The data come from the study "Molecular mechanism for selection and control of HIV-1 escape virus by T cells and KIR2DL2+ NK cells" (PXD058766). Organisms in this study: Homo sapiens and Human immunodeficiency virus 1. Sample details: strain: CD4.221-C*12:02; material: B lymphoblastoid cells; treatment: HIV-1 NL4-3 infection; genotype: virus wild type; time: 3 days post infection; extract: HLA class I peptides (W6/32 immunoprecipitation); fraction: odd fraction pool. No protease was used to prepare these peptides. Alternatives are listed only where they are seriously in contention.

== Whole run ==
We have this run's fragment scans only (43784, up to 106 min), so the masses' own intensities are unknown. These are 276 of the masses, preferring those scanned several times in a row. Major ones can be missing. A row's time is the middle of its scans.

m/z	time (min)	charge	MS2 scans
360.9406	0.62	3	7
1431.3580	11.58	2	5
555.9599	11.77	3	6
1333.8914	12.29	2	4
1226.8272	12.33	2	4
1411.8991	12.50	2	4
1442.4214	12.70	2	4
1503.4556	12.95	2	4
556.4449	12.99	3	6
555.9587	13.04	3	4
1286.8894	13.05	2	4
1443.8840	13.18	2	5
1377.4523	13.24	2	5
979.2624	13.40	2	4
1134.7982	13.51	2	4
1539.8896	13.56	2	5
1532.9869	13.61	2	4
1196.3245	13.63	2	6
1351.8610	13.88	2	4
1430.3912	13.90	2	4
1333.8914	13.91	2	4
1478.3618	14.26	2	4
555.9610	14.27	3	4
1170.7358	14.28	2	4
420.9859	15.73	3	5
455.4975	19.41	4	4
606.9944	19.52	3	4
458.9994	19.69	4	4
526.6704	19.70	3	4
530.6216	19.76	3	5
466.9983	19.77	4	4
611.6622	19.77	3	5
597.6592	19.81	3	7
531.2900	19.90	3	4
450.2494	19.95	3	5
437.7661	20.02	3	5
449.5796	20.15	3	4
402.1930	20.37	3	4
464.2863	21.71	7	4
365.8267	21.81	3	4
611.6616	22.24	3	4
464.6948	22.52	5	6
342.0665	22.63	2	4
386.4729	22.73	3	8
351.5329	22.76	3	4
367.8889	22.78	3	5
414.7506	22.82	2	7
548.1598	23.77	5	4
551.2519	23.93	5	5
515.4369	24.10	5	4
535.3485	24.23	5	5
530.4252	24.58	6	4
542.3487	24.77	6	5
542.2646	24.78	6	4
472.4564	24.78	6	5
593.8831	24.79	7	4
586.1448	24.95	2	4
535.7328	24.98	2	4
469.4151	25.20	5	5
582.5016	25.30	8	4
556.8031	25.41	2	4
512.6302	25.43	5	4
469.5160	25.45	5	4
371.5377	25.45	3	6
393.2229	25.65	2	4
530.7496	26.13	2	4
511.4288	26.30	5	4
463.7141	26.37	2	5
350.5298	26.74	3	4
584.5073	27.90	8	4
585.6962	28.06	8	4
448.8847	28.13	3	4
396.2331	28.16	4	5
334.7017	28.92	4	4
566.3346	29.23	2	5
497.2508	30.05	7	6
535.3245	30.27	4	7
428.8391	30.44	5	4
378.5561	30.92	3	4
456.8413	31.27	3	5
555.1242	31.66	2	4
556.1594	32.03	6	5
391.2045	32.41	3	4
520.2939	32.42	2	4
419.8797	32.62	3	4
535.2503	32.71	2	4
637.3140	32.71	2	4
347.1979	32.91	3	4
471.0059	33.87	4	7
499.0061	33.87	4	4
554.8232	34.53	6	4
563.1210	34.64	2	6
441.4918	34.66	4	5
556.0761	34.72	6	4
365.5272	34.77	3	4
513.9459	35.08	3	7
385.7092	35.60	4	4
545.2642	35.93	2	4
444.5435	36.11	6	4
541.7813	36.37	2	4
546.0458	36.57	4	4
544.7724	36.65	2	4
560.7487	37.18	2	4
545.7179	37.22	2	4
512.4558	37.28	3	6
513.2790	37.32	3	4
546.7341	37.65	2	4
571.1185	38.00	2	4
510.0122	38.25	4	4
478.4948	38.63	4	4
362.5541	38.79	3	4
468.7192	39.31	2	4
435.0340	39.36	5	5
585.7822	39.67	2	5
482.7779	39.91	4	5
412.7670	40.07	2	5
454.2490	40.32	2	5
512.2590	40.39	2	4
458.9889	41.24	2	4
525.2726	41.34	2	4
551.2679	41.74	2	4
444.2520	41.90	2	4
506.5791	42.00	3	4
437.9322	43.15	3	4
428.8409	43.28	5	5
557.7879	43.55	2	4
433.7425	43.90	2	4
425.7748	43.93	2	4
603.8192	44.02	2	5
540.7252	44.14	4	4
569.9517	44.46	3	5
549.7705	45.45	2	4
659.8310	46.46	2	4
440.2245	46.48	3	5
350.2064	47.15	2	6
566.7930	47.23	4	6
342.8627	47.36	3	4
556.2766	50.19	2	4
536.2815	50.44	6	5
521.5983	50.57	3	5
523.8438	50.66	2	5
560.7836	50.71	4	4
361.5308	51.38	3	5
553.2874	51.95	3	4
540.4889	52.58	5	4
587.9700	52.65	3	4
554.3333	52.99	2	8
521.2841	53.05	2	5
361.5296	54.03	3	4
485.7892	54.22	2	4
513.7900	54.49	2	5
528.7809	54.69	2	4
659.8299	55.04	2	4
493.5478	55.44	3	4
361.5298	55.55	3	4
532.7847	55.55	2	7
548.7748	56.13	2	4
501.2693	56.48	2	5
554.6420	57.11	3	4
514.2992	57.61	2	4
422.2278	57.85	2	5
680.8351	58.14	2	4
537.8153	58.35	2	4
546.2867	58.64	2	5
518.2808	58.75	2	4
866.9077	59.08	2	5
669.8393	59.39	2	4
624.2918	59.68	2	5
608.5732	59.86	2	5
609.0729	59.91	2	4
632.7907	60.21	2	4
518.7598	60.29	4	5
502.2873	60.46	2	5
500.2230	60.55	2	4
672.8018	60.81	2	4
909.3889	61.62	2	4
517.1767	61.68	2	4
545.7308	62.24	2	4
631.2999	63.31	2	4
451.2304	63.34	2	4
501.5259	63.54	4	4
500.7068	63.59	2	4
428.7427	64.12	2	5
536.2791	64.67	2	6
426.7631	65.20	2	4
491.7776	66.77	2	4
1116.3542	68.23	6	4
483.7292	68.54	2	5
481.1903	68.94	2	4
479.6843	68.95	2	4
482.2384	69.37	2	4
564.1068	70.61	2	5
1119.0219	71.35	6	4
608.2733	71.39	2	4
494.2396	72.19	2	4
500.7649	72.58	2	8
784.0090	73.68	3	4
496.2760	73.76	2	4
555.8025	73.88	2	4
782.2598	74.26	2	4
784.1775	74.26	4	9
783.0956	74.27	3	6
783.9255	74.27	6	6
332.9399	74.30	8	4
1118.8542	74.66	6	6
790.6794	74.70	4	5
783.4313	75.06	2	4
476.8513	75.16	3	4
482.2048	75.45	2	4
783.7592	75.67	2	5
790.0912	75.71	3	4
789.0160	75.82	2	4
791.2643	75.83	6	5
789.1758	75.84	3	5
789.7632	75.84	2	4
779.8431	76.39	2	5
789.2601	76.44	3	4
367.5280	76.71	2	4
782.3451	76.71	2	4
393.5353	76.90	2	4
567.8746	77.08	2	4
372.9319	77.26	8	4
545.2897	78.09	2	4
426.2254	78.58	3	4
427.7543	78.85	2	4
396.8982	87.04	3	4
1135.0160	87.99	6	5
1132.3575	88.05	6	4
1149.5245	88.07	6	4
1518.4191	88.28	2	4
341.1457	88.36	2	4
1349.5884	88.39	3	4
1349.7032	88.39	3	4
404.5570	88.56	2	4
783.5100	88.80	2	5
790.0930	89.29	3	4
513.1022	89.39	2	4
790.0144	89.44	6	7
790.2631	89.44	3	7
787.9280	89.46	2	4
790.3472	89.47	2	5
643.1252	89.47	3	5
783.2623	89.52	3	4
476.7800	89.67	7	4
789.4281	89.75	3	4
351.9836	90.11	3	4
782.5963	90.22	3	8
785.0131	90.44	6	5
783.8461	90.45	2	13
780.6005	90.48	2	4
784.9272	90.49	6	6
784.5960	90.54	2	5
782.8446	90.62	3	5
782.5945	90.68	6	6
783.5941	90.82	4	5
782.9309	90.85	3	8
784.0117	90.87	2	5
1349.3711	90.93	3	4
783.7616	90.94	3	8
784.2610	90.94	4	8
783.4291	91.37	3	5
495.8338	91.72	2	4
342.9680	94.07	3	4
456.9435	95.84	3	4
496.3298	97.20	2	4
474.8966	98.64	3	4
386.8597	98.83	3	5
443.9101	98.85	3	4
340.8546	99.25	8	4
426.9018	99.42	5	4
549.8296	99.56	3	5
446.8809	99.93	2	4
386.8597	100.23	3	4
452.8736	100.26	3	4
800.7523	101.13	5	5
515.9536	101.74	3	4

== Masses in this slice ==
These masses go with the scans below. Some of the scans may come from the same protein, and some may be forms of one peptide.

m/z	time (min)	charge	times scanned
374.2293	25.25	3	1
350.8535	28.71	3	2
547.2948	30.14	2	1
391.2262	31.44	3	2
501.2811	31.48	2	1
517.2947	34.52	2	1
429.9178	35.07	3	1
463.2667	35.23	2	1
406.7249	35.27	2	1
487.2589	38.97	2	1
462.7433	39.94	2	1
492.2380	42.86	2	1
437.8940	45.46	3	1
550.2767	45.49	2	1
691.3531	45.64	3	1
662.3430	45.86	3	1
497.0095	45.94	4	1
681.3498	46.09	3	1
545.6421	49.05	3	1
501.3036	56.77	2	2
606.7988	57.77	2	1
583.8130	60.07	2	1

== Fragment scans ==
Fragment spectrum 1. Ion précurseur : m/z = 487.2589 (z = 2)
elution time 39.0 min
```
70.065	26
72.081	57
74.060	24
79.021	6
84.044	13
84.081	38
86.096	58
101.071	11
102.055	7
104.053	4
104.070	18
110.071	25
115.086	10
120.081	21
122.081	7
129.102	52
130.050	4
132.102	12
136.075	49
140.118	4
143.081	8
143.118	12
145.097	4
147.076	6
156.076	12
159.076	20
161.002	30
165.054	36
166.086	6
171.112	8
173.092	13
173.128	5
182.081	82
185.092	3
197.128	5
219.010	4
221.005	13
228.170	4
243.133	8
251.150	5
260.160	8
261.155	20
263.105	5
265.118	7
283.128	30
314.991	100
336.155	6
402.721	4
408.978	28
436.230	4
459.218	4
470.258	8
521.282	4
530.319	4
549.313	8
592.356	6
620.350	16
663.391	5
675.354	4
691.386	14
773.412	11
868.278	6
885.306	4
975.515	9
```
Explained peaks: Imm-V = 72.081; Imm-T = 74.060; Imm-Q-NH3 = 84.044; Imm-L/I = 86.096; Imm-Q = 101.071; Imm-H = 110.071; Imm-Y = 136.075; a2+ = 143.118; b2+ = 171.112; y1+ = 182.081; y2-H2O+ = 265.118; y2+ = 283.128; y3-H2O+ = 336.155; b4+ = 436.230; b5+ = 549.313; a6+ = 592.356; b6+ = 620.350; a7+ = 663.391; b7+ = 691.386
Sequences that fit:
  VAQHLAATY - 99%
From: Glycerol-3-phosphate dehydrogenase, mitochondrial (GPD2, P43304)

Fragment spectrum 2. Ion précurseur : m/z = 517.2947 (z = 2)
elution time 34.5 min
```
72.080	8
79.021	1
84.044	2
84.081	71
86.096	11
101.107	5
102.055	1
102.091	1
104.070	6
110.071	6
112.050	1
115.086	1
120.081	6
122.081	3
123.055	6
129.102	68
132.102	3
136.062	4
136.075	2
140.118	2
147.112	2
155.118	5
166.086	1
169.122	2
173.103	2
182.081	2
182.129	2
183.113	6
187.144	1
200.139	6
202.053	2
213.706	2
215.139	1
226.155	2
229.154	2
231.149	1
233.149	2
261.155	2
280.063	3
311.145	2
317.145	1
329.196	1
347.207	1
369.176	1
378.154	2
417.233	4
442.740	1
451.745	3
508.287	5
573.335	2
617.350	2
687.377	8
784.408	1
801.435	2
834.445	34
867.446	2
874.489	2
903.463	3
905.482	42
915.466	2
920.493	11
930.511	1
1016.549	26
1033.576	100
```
Explained peaks: Imm-K-NH3 = 84.081; Imm-L/I = 86.096; a1+ = 101.107; Imm-F = 120.081; y1+ = 132.102; b2-H2O+ = 182.129; b2-NH3+ = 183.113; b2+ = 200.139; y2-H2O+ = 215.139; y2+ = 233.149; b3-H2O+ = 329.196; b3+ = 347.207; y4+ = 417.233; b8-H2O++ = 442.740; b8++ = 451.745; precursor-H2O++ = 508.287; y5+ = 573.335; b5+ = 617.350; y6+ = 687.377; b7-NH3+ = 784.408; b7+ = 801.435; y7+ = 834.445; y8+ = 905.482; precursor+ = 1033.576
Sequences that fit:
  KAFNRPSTL - 99%
From: Zinc finger protein 595 (ZNF595, Q8IYB9)

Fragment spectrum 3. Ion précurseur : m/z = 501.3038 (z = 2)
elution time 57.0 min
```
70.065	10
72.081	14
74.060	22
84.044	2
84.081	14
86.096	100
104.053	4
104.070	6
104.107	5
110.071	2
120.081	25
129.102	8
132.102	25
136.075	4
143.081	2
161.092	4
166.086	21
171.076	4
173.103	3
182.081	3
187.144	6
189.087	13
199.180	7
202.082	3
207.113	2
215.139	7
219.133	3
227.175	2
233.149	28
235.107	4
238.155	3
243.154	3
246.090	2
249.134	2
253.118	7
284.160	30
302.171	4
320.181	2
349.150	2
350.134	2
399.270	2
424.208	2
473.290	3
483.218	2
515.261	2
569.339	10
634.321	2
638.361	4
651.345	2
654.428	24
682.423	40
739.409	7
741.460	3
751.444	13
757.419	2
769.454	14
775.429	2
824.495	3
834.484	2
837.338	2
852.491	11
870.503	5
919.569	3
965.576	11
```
Explained peaks: Imm-T = 74.060; Imm-L/I = 86.096; y1+ = 132.102; int ST-CO = 161.092; int ST-H2O = 171.076; int ST = 189.087; a2+ = 199.180; y2-H2O+ = 215.139; b2+ = 227.175; y2+ = 233.149; y3-H2O+ = 302.171; y3+ = 320.181; b5+ = 569.339; a6+ = 654.428; b6+ = 682.423; a7+ = 741.460; b7-H2O+ = 751.444; y7-H2O+ = 757.419; b7+ = 769.454; y7+ = 775.429; b8-H2O+ = 852.491; b8+ = 870.503
Sequences that fit:
  IIRDALSTL - 99%
From: Plakophilin-4 (PKP4, Q99569)

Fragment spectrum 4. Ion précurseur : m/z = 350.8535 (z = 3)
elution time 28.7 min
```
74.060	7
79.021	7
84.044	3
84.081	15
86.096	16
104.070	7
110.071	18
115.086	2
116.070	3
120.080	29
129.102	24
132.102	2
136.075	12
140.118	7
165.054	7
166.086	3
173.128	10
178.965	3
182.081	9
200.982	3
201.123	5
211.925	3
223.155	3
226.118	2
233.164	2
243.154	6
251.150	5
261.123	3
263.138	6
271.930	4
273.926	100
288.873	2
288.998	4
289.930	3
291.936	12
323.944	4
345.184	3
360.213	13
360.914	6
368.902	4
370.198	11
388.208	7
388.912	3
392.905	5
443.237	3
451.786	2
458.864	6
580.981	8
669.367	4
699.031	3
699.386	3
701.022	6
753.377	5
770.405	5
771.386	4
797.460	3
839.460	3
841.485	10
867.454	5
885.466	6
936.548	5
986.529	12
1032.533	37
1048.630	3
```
Explained peaks: Imm-T = 74.060; Imm-K-NH3 = 84.081; Imm-L/I = 86.096; Imm-H = 110.071; Imm-F = 120.080; y1+ = 166.086; a2+ = 223.155; b2+ = 251.150; y2+ = 263.138; a3+ = 360.213; b3-H2O+ = 370.198; b3+ = 388.208; b8++ = 443.237; b7-H2O+ = 770.405; b7-NH3+ = 771.386; b8-H2O+ = 867.454; b8+ = 885.466
Sequences that fit:
  HIHTGNKPF - 95%
From: Zinc finger protein 251 (ZNF251, Q9BRH9)

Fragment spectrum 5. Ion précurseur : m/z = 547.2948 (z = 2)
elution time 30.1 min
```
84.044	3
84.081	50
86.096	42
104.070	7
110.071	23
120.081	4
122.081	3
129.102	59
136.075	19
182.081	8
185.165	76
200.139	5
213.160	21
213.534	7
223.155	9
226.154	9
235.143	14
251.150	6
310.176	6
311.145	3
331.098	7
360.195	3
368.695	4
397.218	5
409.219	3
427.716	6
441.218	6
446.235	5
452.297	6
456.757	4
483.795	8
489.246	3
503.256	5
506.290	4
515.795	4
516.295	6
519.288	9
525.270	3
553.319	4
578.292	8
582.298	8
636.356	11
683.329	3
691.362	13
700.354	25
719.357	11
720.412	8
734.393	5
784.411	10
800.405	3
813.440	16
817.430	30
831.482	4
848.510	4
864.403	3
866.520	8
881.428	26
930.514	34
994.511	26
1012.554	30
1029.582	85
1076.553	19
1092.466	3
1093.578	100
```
Explained peaks: Imm-K-NH3 = 84.081; Imm-L/I = 86.096; Imm-Y = 136.075; y1+ = 182.081; a2+ = 185.165; b2+ = 213.160; y2+ = 310.176; b3+ = 360.195; int PGNK = 397.218; y7-CH4SO++ = 409.219; y7++ = 441.218; b4-CH4SO+ = 452.297; b8++ = 456.757; y8-NH3++ = 489.246; b4+ = 516.295; y5+ = 578.292; b7-CH4SO+ = 720.412; y6+ = 734.393; b7+ = 784.411; y7-CH4SO+ = 817.430; b8-CH4SO+ = 848.510; y7-NH3+ = 864.403; y7+ = 881.428; y8-CH4SO+ = 930.514; y8+ = 994.511; precursor+ = 1093.578
Sequences that fit:
  VIM(+15.99)RPGNKY - 99%
From: Thioredoxin-interacting protein (TXNIP, Q9H3M7)

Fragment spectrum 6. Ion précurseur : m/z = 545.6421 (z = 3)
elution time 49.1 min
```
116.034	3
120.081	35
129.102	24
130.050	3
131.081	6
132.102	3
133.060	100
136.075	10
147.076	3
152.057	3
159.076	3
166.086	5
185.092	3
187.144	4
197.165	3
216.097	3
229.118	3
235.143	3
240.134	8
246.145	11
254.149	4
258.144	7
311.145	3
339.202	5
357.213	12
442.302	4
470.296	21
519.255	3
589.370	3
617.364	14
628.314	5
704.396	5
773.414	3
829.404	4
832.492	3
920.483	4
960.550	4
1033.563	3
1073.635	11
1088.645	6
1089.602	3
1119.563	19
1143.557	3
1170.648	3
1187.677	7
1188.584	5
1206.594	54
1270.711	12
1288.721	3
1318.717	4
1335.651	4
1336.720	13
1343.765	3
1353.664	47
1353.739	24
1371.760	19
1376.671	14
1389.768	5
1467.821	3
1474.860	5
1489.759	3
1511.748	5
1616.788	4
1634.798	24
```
Explained peaks: none made
Sequences that fit: no peptide assigned

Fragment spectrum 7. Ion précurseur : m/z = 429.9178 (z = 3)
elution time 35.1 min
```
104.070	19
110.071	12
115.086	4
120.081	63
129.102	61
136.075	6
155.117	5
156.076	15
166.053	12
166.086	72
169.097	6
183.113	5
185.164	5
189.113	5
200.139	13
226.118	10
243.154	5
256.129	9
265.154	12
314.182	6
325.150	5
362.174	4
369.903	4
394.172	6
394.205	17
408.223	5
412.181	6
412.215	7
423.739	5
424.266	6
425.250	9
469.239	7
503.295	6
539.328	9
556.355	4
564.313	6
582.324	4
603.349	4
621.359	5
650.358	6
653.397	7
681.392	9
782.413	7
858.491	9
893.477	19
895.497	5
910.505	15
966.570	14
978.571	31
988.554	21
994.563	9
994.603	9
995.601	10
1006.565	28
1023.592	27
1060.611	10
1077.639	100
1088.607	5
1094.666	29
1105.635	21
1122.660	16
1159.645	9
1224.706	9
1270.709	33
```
Explained peaks: Imm-F = 120.081; y1+ = 166.086; b2-NH3+ = 183.113; b2+ = 200.139; y2+ = 265.154; int AKN = 314.182; y7++ = 423.739; b4-H2O+ = 424.266; b4-NH3+ = 425.250; int PQDK = 469.239; b9-H2O++ = 503.295; b5+ = 539.328; int PQDKI = 582.324; y5-H2O+ = 603.349; y5+ = 621.359; b6-NH3+ = 650.358; int PQDKIV = 681.392; b7+ = 782.413; b8-NH3+ = 893.477; b8+ = 910.505; a9+ = 995.601; b9-NH3+ = 1006.565; b9+ = 1023.592; y9+ = 1088.607; a10+ = 1094.666; b10-NH3+ = 1105.635; b10+ = 1122.660; y10+ = 1159.645
Sequences that fit:
  KAKNPQDKIVF - 99%
From: GON-4-like protein (GON4L, Q3T8J9)

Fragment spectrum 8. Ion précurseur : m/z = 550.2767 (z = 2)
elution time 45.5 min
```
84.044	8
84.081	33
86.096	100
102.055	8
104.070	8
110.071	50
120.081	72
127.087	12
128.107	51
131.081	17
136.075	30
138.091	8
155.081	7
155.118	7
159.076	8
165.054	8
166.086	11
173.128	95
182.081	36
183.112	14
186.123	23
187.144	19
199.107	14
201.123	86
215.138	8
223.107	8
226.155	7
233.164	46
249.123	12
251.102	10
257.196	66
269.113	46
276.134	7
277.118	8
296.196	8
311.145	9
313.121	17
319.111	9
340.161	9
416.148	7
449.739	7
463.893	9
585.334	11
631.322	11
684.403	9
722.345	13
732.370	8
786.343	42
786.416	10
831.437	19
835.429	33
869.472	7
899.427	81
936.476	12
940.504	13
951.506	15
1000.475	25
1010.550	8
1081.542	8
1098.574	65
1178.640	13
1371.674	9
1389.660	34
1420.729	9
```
Explained peaks: Imm-L/I = 86.096; Imm-Y = 136.075; a2+ = 173.128; y1+ = 182.081; b2-H2O+ = 183.112; int TI-CO = 187.144; b2+ = 201.123; int TI = 215.138; y2-H2O+ = 251.102; y2+ = 269.113; b3-H2O+ = 296.196; y3+ = 416.148; b5+ = 585.334; b6+ = 684.403; y6-CH4SO+ = 722.345; y6+ = 786.343; b7+ = 831.437; y7-CH4SO+ = 835.429; y7+ = 899.427; y8-CH4SO+ = 936.476; y8+ = 1000.475
Sequences that fit:
  VTIDRVM(+15.99)SY - 99%
From: Interleukin-12 subunit alpha (IL12A, P29459)

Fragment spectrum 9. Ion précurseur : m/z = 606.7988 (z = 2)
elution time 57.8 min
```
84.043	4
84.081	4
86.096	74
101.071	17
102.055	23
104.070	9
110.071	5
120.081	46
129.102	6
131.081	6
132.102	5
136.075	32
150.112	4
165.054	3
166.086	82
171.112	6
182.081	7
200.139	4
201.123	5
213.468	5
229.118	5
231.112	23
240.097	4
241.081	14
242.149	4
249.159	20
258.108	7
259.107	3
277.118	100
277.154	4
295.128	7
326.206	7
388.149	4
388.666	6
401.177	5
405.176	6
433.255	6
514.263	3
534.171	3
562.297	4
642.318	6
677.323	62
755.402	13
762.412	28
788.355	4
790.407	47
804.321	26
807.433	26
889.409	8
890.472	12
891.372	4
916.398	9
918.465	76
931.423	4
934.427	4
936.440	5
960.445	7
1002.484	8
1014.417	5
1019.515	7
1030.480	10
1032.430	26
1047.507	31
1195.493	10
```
Explained peaks: Imm-E-H2O = 84.043; Imm-L/I = 86.096; Imm-Q = 101.071; Imm-E = 102.055; Imm-F = 120.081; Imm-Y = 136.075; y1+ = 166.086; int DL-CO = 201.123; int DL = 229.118; int QE-H2O = 240.097; int LQ = 242.149; a2+ = 249.159; int QE = 258.108; y2-H2O+ = 277.118; b2+ = 277.154; y2+ = 295.128; int RED = 401.177; y3-H2O+ = 405.176; b3+ = 433.255; int LRED = 514.263; b4+ = 562.297; b5+ = 677.323; a6+ = 762.412; b6+ = 790.407; a7+ = 890.472; b7+ = 918.465; y7+ = 936.440; a8+ = 1019.515; b8-NH3+ = 1030.480; b8+ = 1047.507
Sequences that fit:
  YLREDLQEF - 99%
From: Unconventional myosin-XIX (MYO19, Q96H55)

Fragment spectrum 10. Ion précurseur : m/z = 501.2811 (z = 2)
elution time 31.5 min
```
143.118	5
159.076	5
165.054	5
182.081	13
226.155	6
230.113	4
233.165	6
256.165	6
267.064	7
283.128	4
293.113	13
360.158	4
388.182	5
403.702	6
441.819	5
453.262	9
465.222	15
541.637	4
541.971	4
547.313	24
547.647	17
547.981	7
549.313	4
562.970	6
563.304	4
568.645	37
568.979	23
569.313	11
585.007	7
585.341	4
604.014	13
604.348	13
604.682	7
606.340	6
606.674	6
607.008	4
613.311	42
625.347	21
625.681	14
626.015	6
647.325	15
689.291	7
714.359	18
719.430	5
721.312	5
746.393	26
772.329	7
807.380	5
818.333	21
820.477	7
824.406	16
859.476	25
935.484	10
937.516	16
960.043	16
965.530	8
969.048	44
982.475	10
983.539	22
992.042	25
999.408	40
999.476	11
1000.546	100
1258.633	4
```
Explained peaks: y1+ = 182.081; b3+ = 256.165; y2+ = 283.128; y5+ = 647.325; b7+ = 719.430; y6+ = 746.393; b8+ = 820.477; y7+ = 859.476
Sequences that fit:
  AAIVARHTY - 90%
From: Thioredoxin-interacting protein (TXNIP, Q9H3M7)

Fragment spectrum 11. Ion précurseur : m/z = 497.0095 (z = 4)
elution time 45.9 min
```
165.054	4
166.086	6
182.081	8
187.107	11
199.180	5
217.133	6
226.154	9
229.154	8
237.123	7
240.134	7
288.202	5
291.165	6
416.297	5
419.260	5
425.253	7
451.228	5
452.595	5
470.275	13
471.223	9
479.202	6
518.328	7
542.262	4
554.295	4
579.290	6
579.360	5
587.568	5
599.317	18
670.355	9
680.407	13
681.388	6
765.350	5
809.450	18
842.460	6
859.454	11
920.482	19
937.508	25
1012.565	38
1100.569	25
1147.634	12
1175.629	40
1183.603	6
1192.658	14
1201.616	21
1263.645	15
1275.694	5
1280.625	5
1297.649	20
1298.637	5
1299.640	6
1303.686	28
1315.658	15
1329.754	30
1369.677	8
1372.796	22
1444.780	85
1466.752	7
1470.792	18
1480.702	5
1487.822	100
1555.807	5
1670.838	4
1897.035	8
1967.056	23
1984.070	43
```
Explained peaks: b2+ = 226.154; y2+ = 288.202; y3+ = 416.297; b4+ = 470.275; int PPFE = 471.223; int PPFEA = 542.262; y4+ = 579.360; b5+ = 599.317; b6+ = 670.355; y5+ = 680.407; y6+ = 809.450; y7-NH3+ = 920.482; y7+ = 937.508; y8+ = 1100.569; y9-H2O+ = 1183.603; y9+ = 1201.616; y10-H2O+ = 1297.649; y10-NH3+ = 1298.637; y10-NH3+ M+1 = 1299.640; y10+ = 1315.658; y11-NH3+ = 1369.677
Sequences that fit:
  KPPFEANTYQETYKRI - 99%
From: Aurora kinase A (AURKA, O14965)

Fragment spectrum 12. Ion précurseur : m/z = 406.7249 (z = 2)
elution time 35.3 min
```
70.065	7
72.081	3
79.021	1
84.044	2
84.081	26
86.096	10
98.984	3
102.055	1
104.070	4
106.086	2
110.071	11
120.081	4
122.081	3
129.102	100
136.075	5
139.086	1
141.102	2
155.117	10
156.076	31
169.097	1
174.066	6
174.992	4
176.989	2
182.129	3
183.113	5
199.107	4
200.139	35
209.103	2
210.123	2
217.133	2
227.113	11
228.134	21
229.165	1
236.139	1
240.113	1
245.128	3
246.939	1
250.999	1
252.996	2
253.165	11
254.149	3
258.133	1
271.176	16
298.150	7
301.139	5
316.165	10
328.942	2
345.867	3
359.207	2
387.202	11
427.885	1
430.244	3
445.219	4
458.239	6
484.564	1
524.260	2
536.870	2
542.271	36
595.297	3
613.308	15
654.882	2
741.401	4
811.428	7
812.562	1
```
Explained peaks: Imm-P = 70.065; Imm-K-NH3 = 84.081; Imm-H = 110.071; Imm-F = 120.081; int AP-CO = 141.102; y1+ = 156.076; int AP = 169.097; b2-H2O+ = 182.129; b2-NH3+ = 183.113; b2+ = 200.139; y2-H2O+ = 209.103; int PF-CO = 217.133; y2+ = 227.113; int PF = 245.128; b3-H2O+ = 253.165; b3-NH3+ = 254.149; b3+ = 271.176; y3+ = 298.150; int APF = 316.165; int APFA = 387.202; y4+ = 445.219; y5+ = 542.271; y6+ = 613.308; y7+ = 741.401
Sequences that fit:
  AKAPFAAH - 99%
From: Proteasome subunit beta type-2 (PSMB2, P49721)

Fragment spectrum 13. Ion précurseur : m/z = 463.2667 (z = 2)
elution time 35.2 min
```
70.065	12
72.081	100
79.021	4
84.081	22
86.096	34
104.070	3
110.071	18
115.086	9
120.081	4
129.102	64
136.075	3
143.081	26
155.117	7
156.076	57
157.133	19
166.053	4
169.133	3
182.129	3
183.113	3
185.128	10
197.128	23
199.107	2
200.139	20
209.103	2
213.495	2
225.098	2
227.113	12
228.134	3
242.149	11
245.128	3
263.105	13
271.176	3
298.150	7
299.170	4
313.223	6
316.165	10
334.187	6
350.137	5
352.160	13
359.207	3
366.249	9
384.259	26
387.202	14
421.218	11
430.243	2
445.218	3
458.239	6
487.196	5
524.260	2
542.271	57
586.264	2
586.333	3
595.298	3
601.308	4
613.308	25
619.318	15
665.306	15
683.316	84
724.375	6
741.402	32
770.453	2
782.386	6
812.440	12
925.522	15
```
Relative to scan 12, the neutral mass is about 113.08 Da heavier. The peaks in common include scan 12's y1+, y2+, y3+, y4+, y5+, y6+ and y7+. Moved by the same mass: scan 12's b2+ to 313.223 (b3+ here), b3+ to 384.259 (b4+ here).
Explained peaks: Imm-P = 70.065; Imm-K-NH3 = 84.081; Imm-L/I = 86.096; Imm-H = 110.071; Imm-F = 120.081; y1+ = 156.076; a2+ = 157.133; b2+ = 185.128; y2-H2O+ = 209.103; y2+ = 227.113; int AKA = 271.176; y3+ = 298.150; b3+ = 313.223; int APF = 316.165; b4-H2O+ = 366.249; b4+ = 384.259; int APFA = 387.202; y4+ = 445.218; y5+ = 542.271; y6+ = 613.308; y7-NH3+ = 724.375; y7+ = 741.402; b8+ = 770.453; y8+ = 812.440; precursor+ = 925.522
Sequences that fit:
  LAKAPFAAH - 99%
From: Proteasome subunit beta type-2 (PSMB2, P49721)

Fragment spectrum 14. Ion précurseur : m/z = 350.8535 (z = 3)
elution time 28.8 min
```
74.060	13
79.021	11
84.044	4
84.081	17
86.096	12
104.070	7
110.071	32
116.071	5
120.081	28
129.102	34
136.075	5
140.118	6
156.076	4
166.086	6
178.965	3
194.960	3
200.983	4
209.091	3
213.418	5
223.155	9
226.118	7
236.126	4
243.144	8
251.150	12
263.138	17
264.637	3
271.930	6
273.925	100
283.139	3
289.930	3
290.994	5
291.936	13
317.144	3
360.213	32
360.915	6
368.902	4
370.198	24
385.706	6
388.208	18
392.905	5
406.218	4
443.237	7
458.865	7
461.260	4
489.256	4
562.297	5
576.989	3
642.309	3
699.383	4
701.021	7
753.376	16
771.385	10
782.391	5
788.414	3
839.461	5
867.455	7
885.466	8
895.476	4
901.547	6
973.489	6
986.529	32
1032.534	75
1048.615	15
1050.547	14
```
The same precursor as scan 4 and at about the same time. The peaks in common include that scan's b2+, b3+, b8+, b8++, y1+ and y2+.
Explained peaks: Imm-T = 74.060; Imm-K-NH3 = 84.081; Imm-L/I = 86.096; Imm-H = 110.071; Imm-F = 120.081; y1+ = 166.086; a2+ = 223.155; b4-H2O++ = 236.126; b2+ = 251.150; y2+ = 263.138; b5-H2O++ = 264.637; a3+ = 360.213; b3-H2O+ = 370.198; b7-H2O++ = 385.706; b3+ = 388.208; b8++ = 443.237; a4+ = 461.260; b4+ = 489.256; y5+ = 562.297; b6-H2O+ = 642.309; b7-NH3+ = 771.385; y7-H2O+ = 782.391; b7+ = 788.414; b8-H2O+ = 867.455; b8+ = 885.466; y8-H2O+ = 895.476; precursor+ = 1050.547
Sequences that fit:
  HIHTGNKPF - 99%
From: Zinc finger protein 251 (ZNF251, Q9BRH9)

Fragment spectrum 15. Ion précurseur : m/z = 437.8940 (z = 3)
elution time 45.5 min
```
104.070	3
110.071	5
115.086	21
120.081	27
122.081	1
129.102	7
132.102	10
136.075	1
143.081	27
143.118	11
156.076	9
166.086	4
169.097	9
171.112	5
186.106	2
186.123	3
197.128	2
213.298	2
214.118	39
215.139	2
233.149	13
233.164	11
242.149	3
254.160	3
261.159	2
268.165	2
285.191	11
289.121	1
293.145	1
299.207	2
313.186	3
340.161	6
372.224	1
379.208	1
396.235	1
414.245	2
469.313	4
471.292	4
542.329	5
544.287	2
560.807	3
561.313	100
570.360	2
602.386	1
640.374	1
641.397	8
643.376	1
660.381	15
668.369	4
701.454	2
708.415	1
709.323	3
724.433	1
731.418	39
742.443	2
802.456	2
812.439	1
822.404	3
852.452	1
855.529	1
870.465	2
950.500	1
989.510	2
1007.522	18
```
Explained peaks: none made
Sequences that fit: unassigned
Part of the spectrum fits: AAAVPRAAF (2+, m/z 437.25): b2+ = 143.081; y1+ = 166.086; b3+ = 214.118; b4+ = 313.186; y5+ = 561.313; y6+ = 660.381; b8+ = 708.415; y7+ = 731.418; y8+ = 802.456

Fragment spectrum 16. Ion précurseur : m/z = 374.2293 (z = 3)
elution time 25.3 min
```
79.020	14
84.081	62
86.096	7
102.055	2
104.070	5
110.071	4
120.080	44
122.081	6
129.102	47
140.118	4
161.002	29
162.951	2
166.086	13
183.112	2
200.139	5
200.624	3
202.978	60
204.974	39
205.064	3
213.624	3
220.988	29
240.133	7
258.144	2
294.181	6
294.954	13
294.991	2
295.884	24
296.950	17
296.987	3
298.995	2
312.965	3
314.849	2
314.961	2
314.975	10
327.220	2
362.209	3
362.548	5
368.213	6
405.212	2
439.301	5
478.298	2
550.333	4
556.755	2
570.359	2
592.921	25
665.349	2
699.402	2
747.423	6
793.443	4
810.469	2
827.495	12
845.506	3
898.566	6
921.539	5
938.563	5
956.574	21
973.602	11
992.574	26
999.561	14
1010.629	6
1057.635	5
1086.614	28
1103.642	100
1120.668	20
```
Explained peaks: Imm-K-NH3 = 84.081; Imm-L/I = 86.096; Imm-E = 102.055; Imm-F = 120.080; y1+ = 166.086; b2-NH3+ = 183.112; b2+ = 200.139; y2+ = 294.181; y3-H2O+ = 405.212; b4-NH3+ = 439.301; b8++ = 478.298; y5+ = 665.349; y6+ = 793.443; b7-NH3+ = 810.469; b7+ = 827.495; y7+ = 921.539; b8-NH3+ = 938.563; y8+ = 992.574; precursor+ = 1120.668
Sequences that fit:
  KAKKEIEKF - 99%
From: GPN-loop GTPase 3 (GPN3, Q9UHW5)

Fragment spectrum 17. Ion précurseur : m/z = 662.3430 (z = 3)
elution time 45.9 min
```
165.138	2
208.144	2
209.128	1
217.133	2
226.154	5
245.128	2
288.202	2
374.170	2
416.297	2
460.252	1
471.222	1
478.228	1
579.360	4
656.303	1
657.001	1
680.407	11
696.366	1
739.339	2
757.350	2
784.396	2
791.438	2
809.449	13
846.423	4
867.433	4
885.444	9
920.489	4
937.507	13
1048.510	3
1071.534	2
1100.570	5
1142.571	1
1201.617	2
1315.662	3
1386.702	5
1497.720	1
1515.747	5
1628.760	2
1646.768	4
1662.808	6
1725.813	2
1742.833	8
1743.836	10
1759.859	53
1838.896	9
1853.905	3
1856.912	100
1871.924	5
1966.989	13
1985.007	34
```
Same neutral mass as scan 11, in a different charge state and at about the same time. Recurring here: that scan's y3+, y4+, y5+, y6+, y7+, y8+, y9+ and y10+.
Explained peaks: b2-H2O+ = 208.144; b2-NH3+ = 209.128; int PF-CO = 217.133; b2+ = 226.154; int PF = 245.128; y2+ = 288.202; int PFE = 374.170; y3+ = 416.297; y7-H2O++ = 460.252; int PPFE = 471.222; y4+ = 579.360; int PPFEAN = 656.303; y5+ = 680.407; b7+ = 784.396; y6-H2O+ = 791.438; y6+ = 809.449; b8-H2O+ = 867.433; b8+ = 885.444; y7-NH3+ = 920.489; y7+ = 937.507; b9+ = 1048.510; y8+ = 1100.570; y9+ = 1201.617; y10+ = 1315.662; y11+ = 1386.702; y12-H2O+ = 1497.720; y12+ = 1515.747; y13+ = 1662.808; y14-NH3+ = 1742.833; y14-NH3+ M+1 = 1743.836; y14+ = 1759.859; y15-H2O+ = 1838.896; b15+ = 1853.905; y15+ = 1856.912; precursor+ = 1985.007
Sequences that fit:
  KPPFEANTYQETYKRI - 99%
From: Aurora kinase A (AURKA, O14965)

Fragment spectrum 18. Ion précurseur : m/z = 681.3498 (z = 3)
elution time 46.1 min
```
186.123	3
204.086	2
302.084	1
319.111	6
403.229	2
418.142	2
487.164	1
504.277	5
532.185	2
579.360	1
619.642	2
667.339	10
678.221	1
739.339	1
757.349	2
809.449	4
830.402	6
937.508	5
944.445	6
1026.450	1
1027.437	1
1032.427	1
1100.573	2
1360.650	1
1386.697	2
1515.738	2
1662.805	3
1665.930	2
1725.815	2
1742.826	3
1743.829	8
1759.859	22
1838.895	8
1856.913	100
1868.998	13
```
Against scan 11, this peptide measures about 57.02 Da heavier. Shared peaks include scan 11's y4+, y6+, y7+ and y8+.
Explained peaks: b2+ = 186.123; y4+ = 579.360; y15+++ = 619.642; y6+ = 809.449; y7+ = 937.508; y8+ = 1100.573; y11+ = 1386.697; y12+ = 1515.738; y13+ = 1662.805; y14-NH3+ = 1742.826; y14+ = 1759.859; y15-H2O+ = 1838.895; y15+ = 1856.913
Sequences that fit:
  GKPPFEANTYQETYKRI - 99%
From: Aurora kinase A (AURKA, O14965)

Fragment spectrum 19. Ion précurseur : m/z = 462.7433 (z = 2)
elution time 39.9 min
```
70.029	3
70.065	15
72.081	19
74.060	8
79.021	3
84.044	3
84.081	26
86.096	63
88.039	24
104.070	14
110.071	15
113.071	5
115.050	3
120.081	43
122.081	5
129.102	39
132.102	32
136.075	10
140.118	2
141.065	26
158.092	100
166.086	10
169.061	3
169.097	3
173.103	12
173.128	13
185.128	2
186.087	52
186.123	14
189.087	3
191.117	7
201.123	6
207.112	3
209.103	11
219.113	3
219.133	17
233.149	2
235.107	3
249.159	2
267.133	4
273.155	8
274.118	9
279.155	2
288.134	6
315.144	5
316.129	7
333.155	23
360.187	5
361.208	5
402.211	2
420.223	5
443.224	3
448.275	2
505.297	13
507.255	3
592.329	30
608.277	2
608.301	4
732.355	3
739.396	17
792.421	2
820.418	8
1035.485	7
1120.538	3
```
Explained peaks: Imm-T = 74.060; Imm-K-NH3 = 84.081; Imm-L/I = 86.096; Imm-F = 120.081; y1+ = 132.102; a2+ = 158.092; b2-NH3+ = 169.061; b2+ = 186.087; int GK = 186.123; int ST = 189.087; int AF-CO = 191.117; int FS-CO = 207.112; int AF = 219.113; y2+ = 233.149; int FS = 235.107; int SGK = 273.155; b3-H2O+ = 315.144; b3-NH3+ = 316.129; b3+ = 333.155; int SGKS = 360.187; int FSGK = 420.223; y4+ = 448.275; y5+ = 505.297; y6+ = 592.329; y7+ = 739.396; y8-H2O+ = 792.421
Sequences that fit:
  NAFSGKSTL - 95%
From: Zinc finger protein 251 (ZNF251, Q9BRH9)

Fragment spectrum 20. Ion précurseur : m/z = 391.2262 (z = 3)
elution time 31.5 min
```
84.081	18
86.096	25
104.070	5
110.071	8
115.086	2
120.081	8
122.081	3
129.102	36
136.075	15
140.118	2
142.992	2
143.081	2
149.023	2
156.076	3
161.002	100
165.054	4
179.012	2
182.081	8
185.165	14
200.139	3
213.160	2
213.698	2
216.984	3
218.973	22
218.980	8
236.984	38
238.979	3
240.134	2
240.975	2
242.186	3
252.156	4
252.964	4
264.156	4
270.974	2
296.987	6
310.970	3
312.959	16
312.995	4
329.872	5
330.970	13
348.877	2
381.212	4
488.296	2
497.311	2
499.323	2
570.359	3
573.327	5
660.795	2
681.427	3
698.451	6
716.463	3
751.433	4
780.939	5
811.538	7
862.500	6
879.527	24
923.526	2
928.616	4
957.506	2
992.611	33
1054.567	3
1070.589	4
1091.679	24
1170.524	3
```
Explained peaks: none made
Sequences that fit: none found

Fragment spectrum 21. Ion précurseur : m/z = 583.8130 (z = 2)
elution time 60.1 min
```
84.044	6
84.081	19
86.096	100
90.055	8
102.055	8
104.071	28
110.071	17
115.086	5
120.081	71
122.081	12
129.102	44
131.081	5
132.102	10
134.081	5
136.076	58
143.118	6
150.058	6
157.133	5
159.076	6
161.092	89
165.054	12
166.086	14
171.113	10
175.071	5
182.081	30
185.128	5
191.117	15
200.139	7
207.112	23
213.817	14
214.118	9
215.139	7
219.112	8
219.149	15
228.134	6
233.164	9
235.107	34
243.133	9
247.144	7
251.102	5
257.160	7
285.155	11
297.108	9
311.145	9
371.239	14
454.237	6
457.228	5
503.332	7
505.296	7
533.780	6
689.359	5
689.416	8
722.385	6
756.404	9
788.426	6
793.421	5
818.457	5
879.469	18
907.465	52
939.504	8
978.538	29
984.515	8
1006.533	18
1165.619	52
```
Explained peaks: Imm-K-NH3 = 84.081; Imm-L/I = 86.096; y1+ = 90.055; Imm-F = 120.081; y2+ = 161.092; a2+ = 191.117; int GGV = 214.118; b2+ = 219.112; int GVA = 228.134; int AGGV = 285.155; b9++ = 454.237; b6+ = 722.385; b7+ = 793.421; a9+ = 879.469; b9+ = 907.465; a10+ = 978.538; b10+ = 1006.533
Sequences that fit:
  FAKDFLAGGVAA - 99%
From: ADP/ATP translocase 2 (SLC25A5, P05141)

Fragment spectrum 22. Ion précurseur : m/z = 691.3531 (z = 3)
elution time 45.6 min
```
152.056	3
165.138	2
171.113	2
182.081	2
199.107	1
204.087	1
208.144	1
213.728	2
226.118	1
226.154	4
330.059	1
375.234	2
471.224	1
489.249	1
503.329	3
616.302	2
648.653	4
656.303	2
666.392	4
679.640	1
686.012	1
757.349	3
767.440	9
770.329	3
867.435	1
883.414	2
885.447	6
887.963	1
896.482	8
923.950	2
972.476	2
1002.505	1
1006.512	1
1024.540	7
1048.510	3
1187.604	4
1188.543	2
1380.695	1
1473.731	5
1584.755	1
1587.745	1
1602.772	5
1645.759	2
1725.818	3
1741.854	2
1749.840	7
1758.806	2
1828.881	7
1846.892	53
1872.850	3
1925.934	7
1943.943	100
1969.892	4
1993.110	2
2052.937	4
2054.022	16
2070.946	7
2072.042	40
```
Compared with scan 11, the neutral mass is about 87.03 Da heavier. Shared peaks include scan 11's b2+. Shifted by that mass: that scan's y2+ to 375.234 (y3+ here), y3+ to 503.329 (y4+ here), y4+ to 666.392 (y5+ here), y5+ to 767.440 (y6+ here), y6+ to 896.482 (y7+ here).
Explained peaks: b2-H2O+ = 208.144; b2+ = 226.154; y3+ = 375.234; int PPFE = 471.224; y4+ = 503.329; y15+++ = 616.302; y16+++ = 648.653; int PPFEAN = 656.303; y5+ = 666.392; y6+ = 767.440; b8-H2O+ = 867.435; b8+ = 885.447; y7+ = 896.482; y15++ = 923.950; y16++ = 972.476; y8+ = 1024.540; b9+ = 1048.510; y9+ = 1187.604; y12+ = 1473.731; y13-H2O+ = 1584.755; y13+ = 1602.772; y14+ = 1749.840; y15-H2O+ = 1828.881; y15+ = 1846.892; y16-H2O+ = 1925.934; y16+ = 1943.943; precursor+ = 2072.042
Sequences that fit:
  KPPFEANTYQETYKRIS - 99%
From: Aurora kinase A (AURKA, O14965)

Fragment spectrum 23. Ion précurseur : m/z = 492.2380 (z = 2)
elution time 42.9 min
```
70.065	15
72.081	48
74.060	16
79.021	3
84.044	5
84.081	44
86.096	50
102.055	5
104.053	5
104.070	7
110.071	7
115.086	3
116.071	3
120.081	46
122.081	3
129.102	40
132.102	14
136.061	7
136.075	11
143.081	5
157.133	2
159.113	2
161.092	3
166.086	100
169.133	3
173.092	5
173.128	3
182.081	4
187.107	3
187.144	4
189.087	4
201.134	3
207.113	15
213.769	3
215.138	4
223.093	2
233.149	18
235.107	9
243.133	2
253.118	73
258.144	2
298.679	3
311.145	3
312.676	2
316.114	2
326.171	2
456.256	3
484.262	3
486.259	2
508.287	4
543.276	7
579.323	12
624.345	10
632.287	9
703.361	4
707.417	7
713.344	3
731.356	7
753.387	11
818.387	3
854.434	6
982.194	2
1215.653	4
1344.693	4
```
Explained peaks: Imm-V = 72.081; Imm-T = 74.060; Imm-E-H2O = 84.044; Imm-K-NH3 = 84.081; Imm-E = 102.055; Imm-F = 120.081; int VS-CO = 159.113; a2+ = 161.092; y1+ = 166.086; int VS = 187.107; b2+ = 189.087; y2-H2O+ = 235.107; y2+ = 253.118; int KE = 258.144; int EDA = 316.114; b6+ = 632.287; a7+ = 703.361; b7-H2O+ = 713.344; b7+ = 731.356; b8+ = 818.387
Sequences that fit:
  STKEDAVSF - 90%
From: NADH dehydrogenase [ubiquinone] iron-sulfur protein 4, mitochondrial (NDUFS4, O43181)

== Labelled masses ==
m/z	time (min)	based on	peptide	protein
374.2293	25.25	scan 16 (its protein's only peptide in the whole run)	KAKKEIEKF	GPN3 (rests on one peptide)
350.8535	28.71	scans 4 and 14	HIHTGNKPF	ZNF251
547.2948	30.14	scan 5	VIM(+15.99)RPGNKY	TXNIP
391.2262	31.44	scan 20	not assigned	-
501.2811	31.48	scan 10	AAIVARHTY	TXNIP
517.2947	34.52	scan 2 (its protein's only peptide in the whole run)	KAFNRPSTL	ZNF595 (rests on one peptide)
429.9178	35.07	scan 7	KAKNPQDKIVF	GON4L
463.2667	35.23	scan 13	LAKAPFAAH	PSMB2
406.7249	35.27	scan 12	AKAPFAAH	PSMB2
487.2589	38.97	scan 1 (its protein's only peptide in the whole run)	VAQHLAATY	GPD2 (rests on one peptide)
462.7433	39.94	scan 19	NAFSGKSTL	ZNF251
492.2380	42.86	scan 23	STKEDAVSF	NDUFS4
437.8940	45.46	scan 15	not assigned	-
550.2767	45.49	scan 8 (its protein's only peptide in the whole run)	VTIDRVM(+15.99)SY	IL12A (rests on one peptide)
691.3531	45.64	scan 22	KPPFEANTYQETYKRIS	AURKA
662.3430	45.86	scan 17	KPPFEANTYQETYKRI	AURKA
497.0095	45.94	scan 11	KPPFEANTYQETYKRI	AURKA
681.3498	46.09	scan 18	GKPPFEANTYQETYKRI	AURKA
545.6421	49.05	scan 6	not assigned	-
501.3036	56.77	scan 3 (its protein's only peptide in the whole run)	IIRDALSTL	PKP4 (rests on one peptide)
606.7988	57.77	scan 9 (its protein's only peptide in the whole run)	YLREDLQEF	MYO19 (rests on one peptide)
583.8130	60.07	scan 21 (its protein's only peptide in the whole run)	FAKDFLAGGVAA	SLC25A5 (rests on one peptide)

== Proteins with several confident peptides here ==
- Scans 4, 14 and 19: 2 peptides of Zinc finger protein 251 (ZNF251, Q9BRH9). These scans cover residues 257-265 and 601-609 of its 671 residues.
- Scans 5 and 10: 2 peptides of Thioredoxin-interacting protein (TXNIP, Q9H3M7). These scans cover residues 89-97 and 213-221 of its 391 residues.
- Scans 11, 17, 18 and 22: 3 peptides of Aurora kinase A (AURKA, O14965). These scans cover residues 325-342 of its 403 residues.
- Scans 12 and 13: 2 peptides of Proteasome subunit beta type-2 (PSMB2, P49721). These scans cover residues 124-132 of its 201 residues.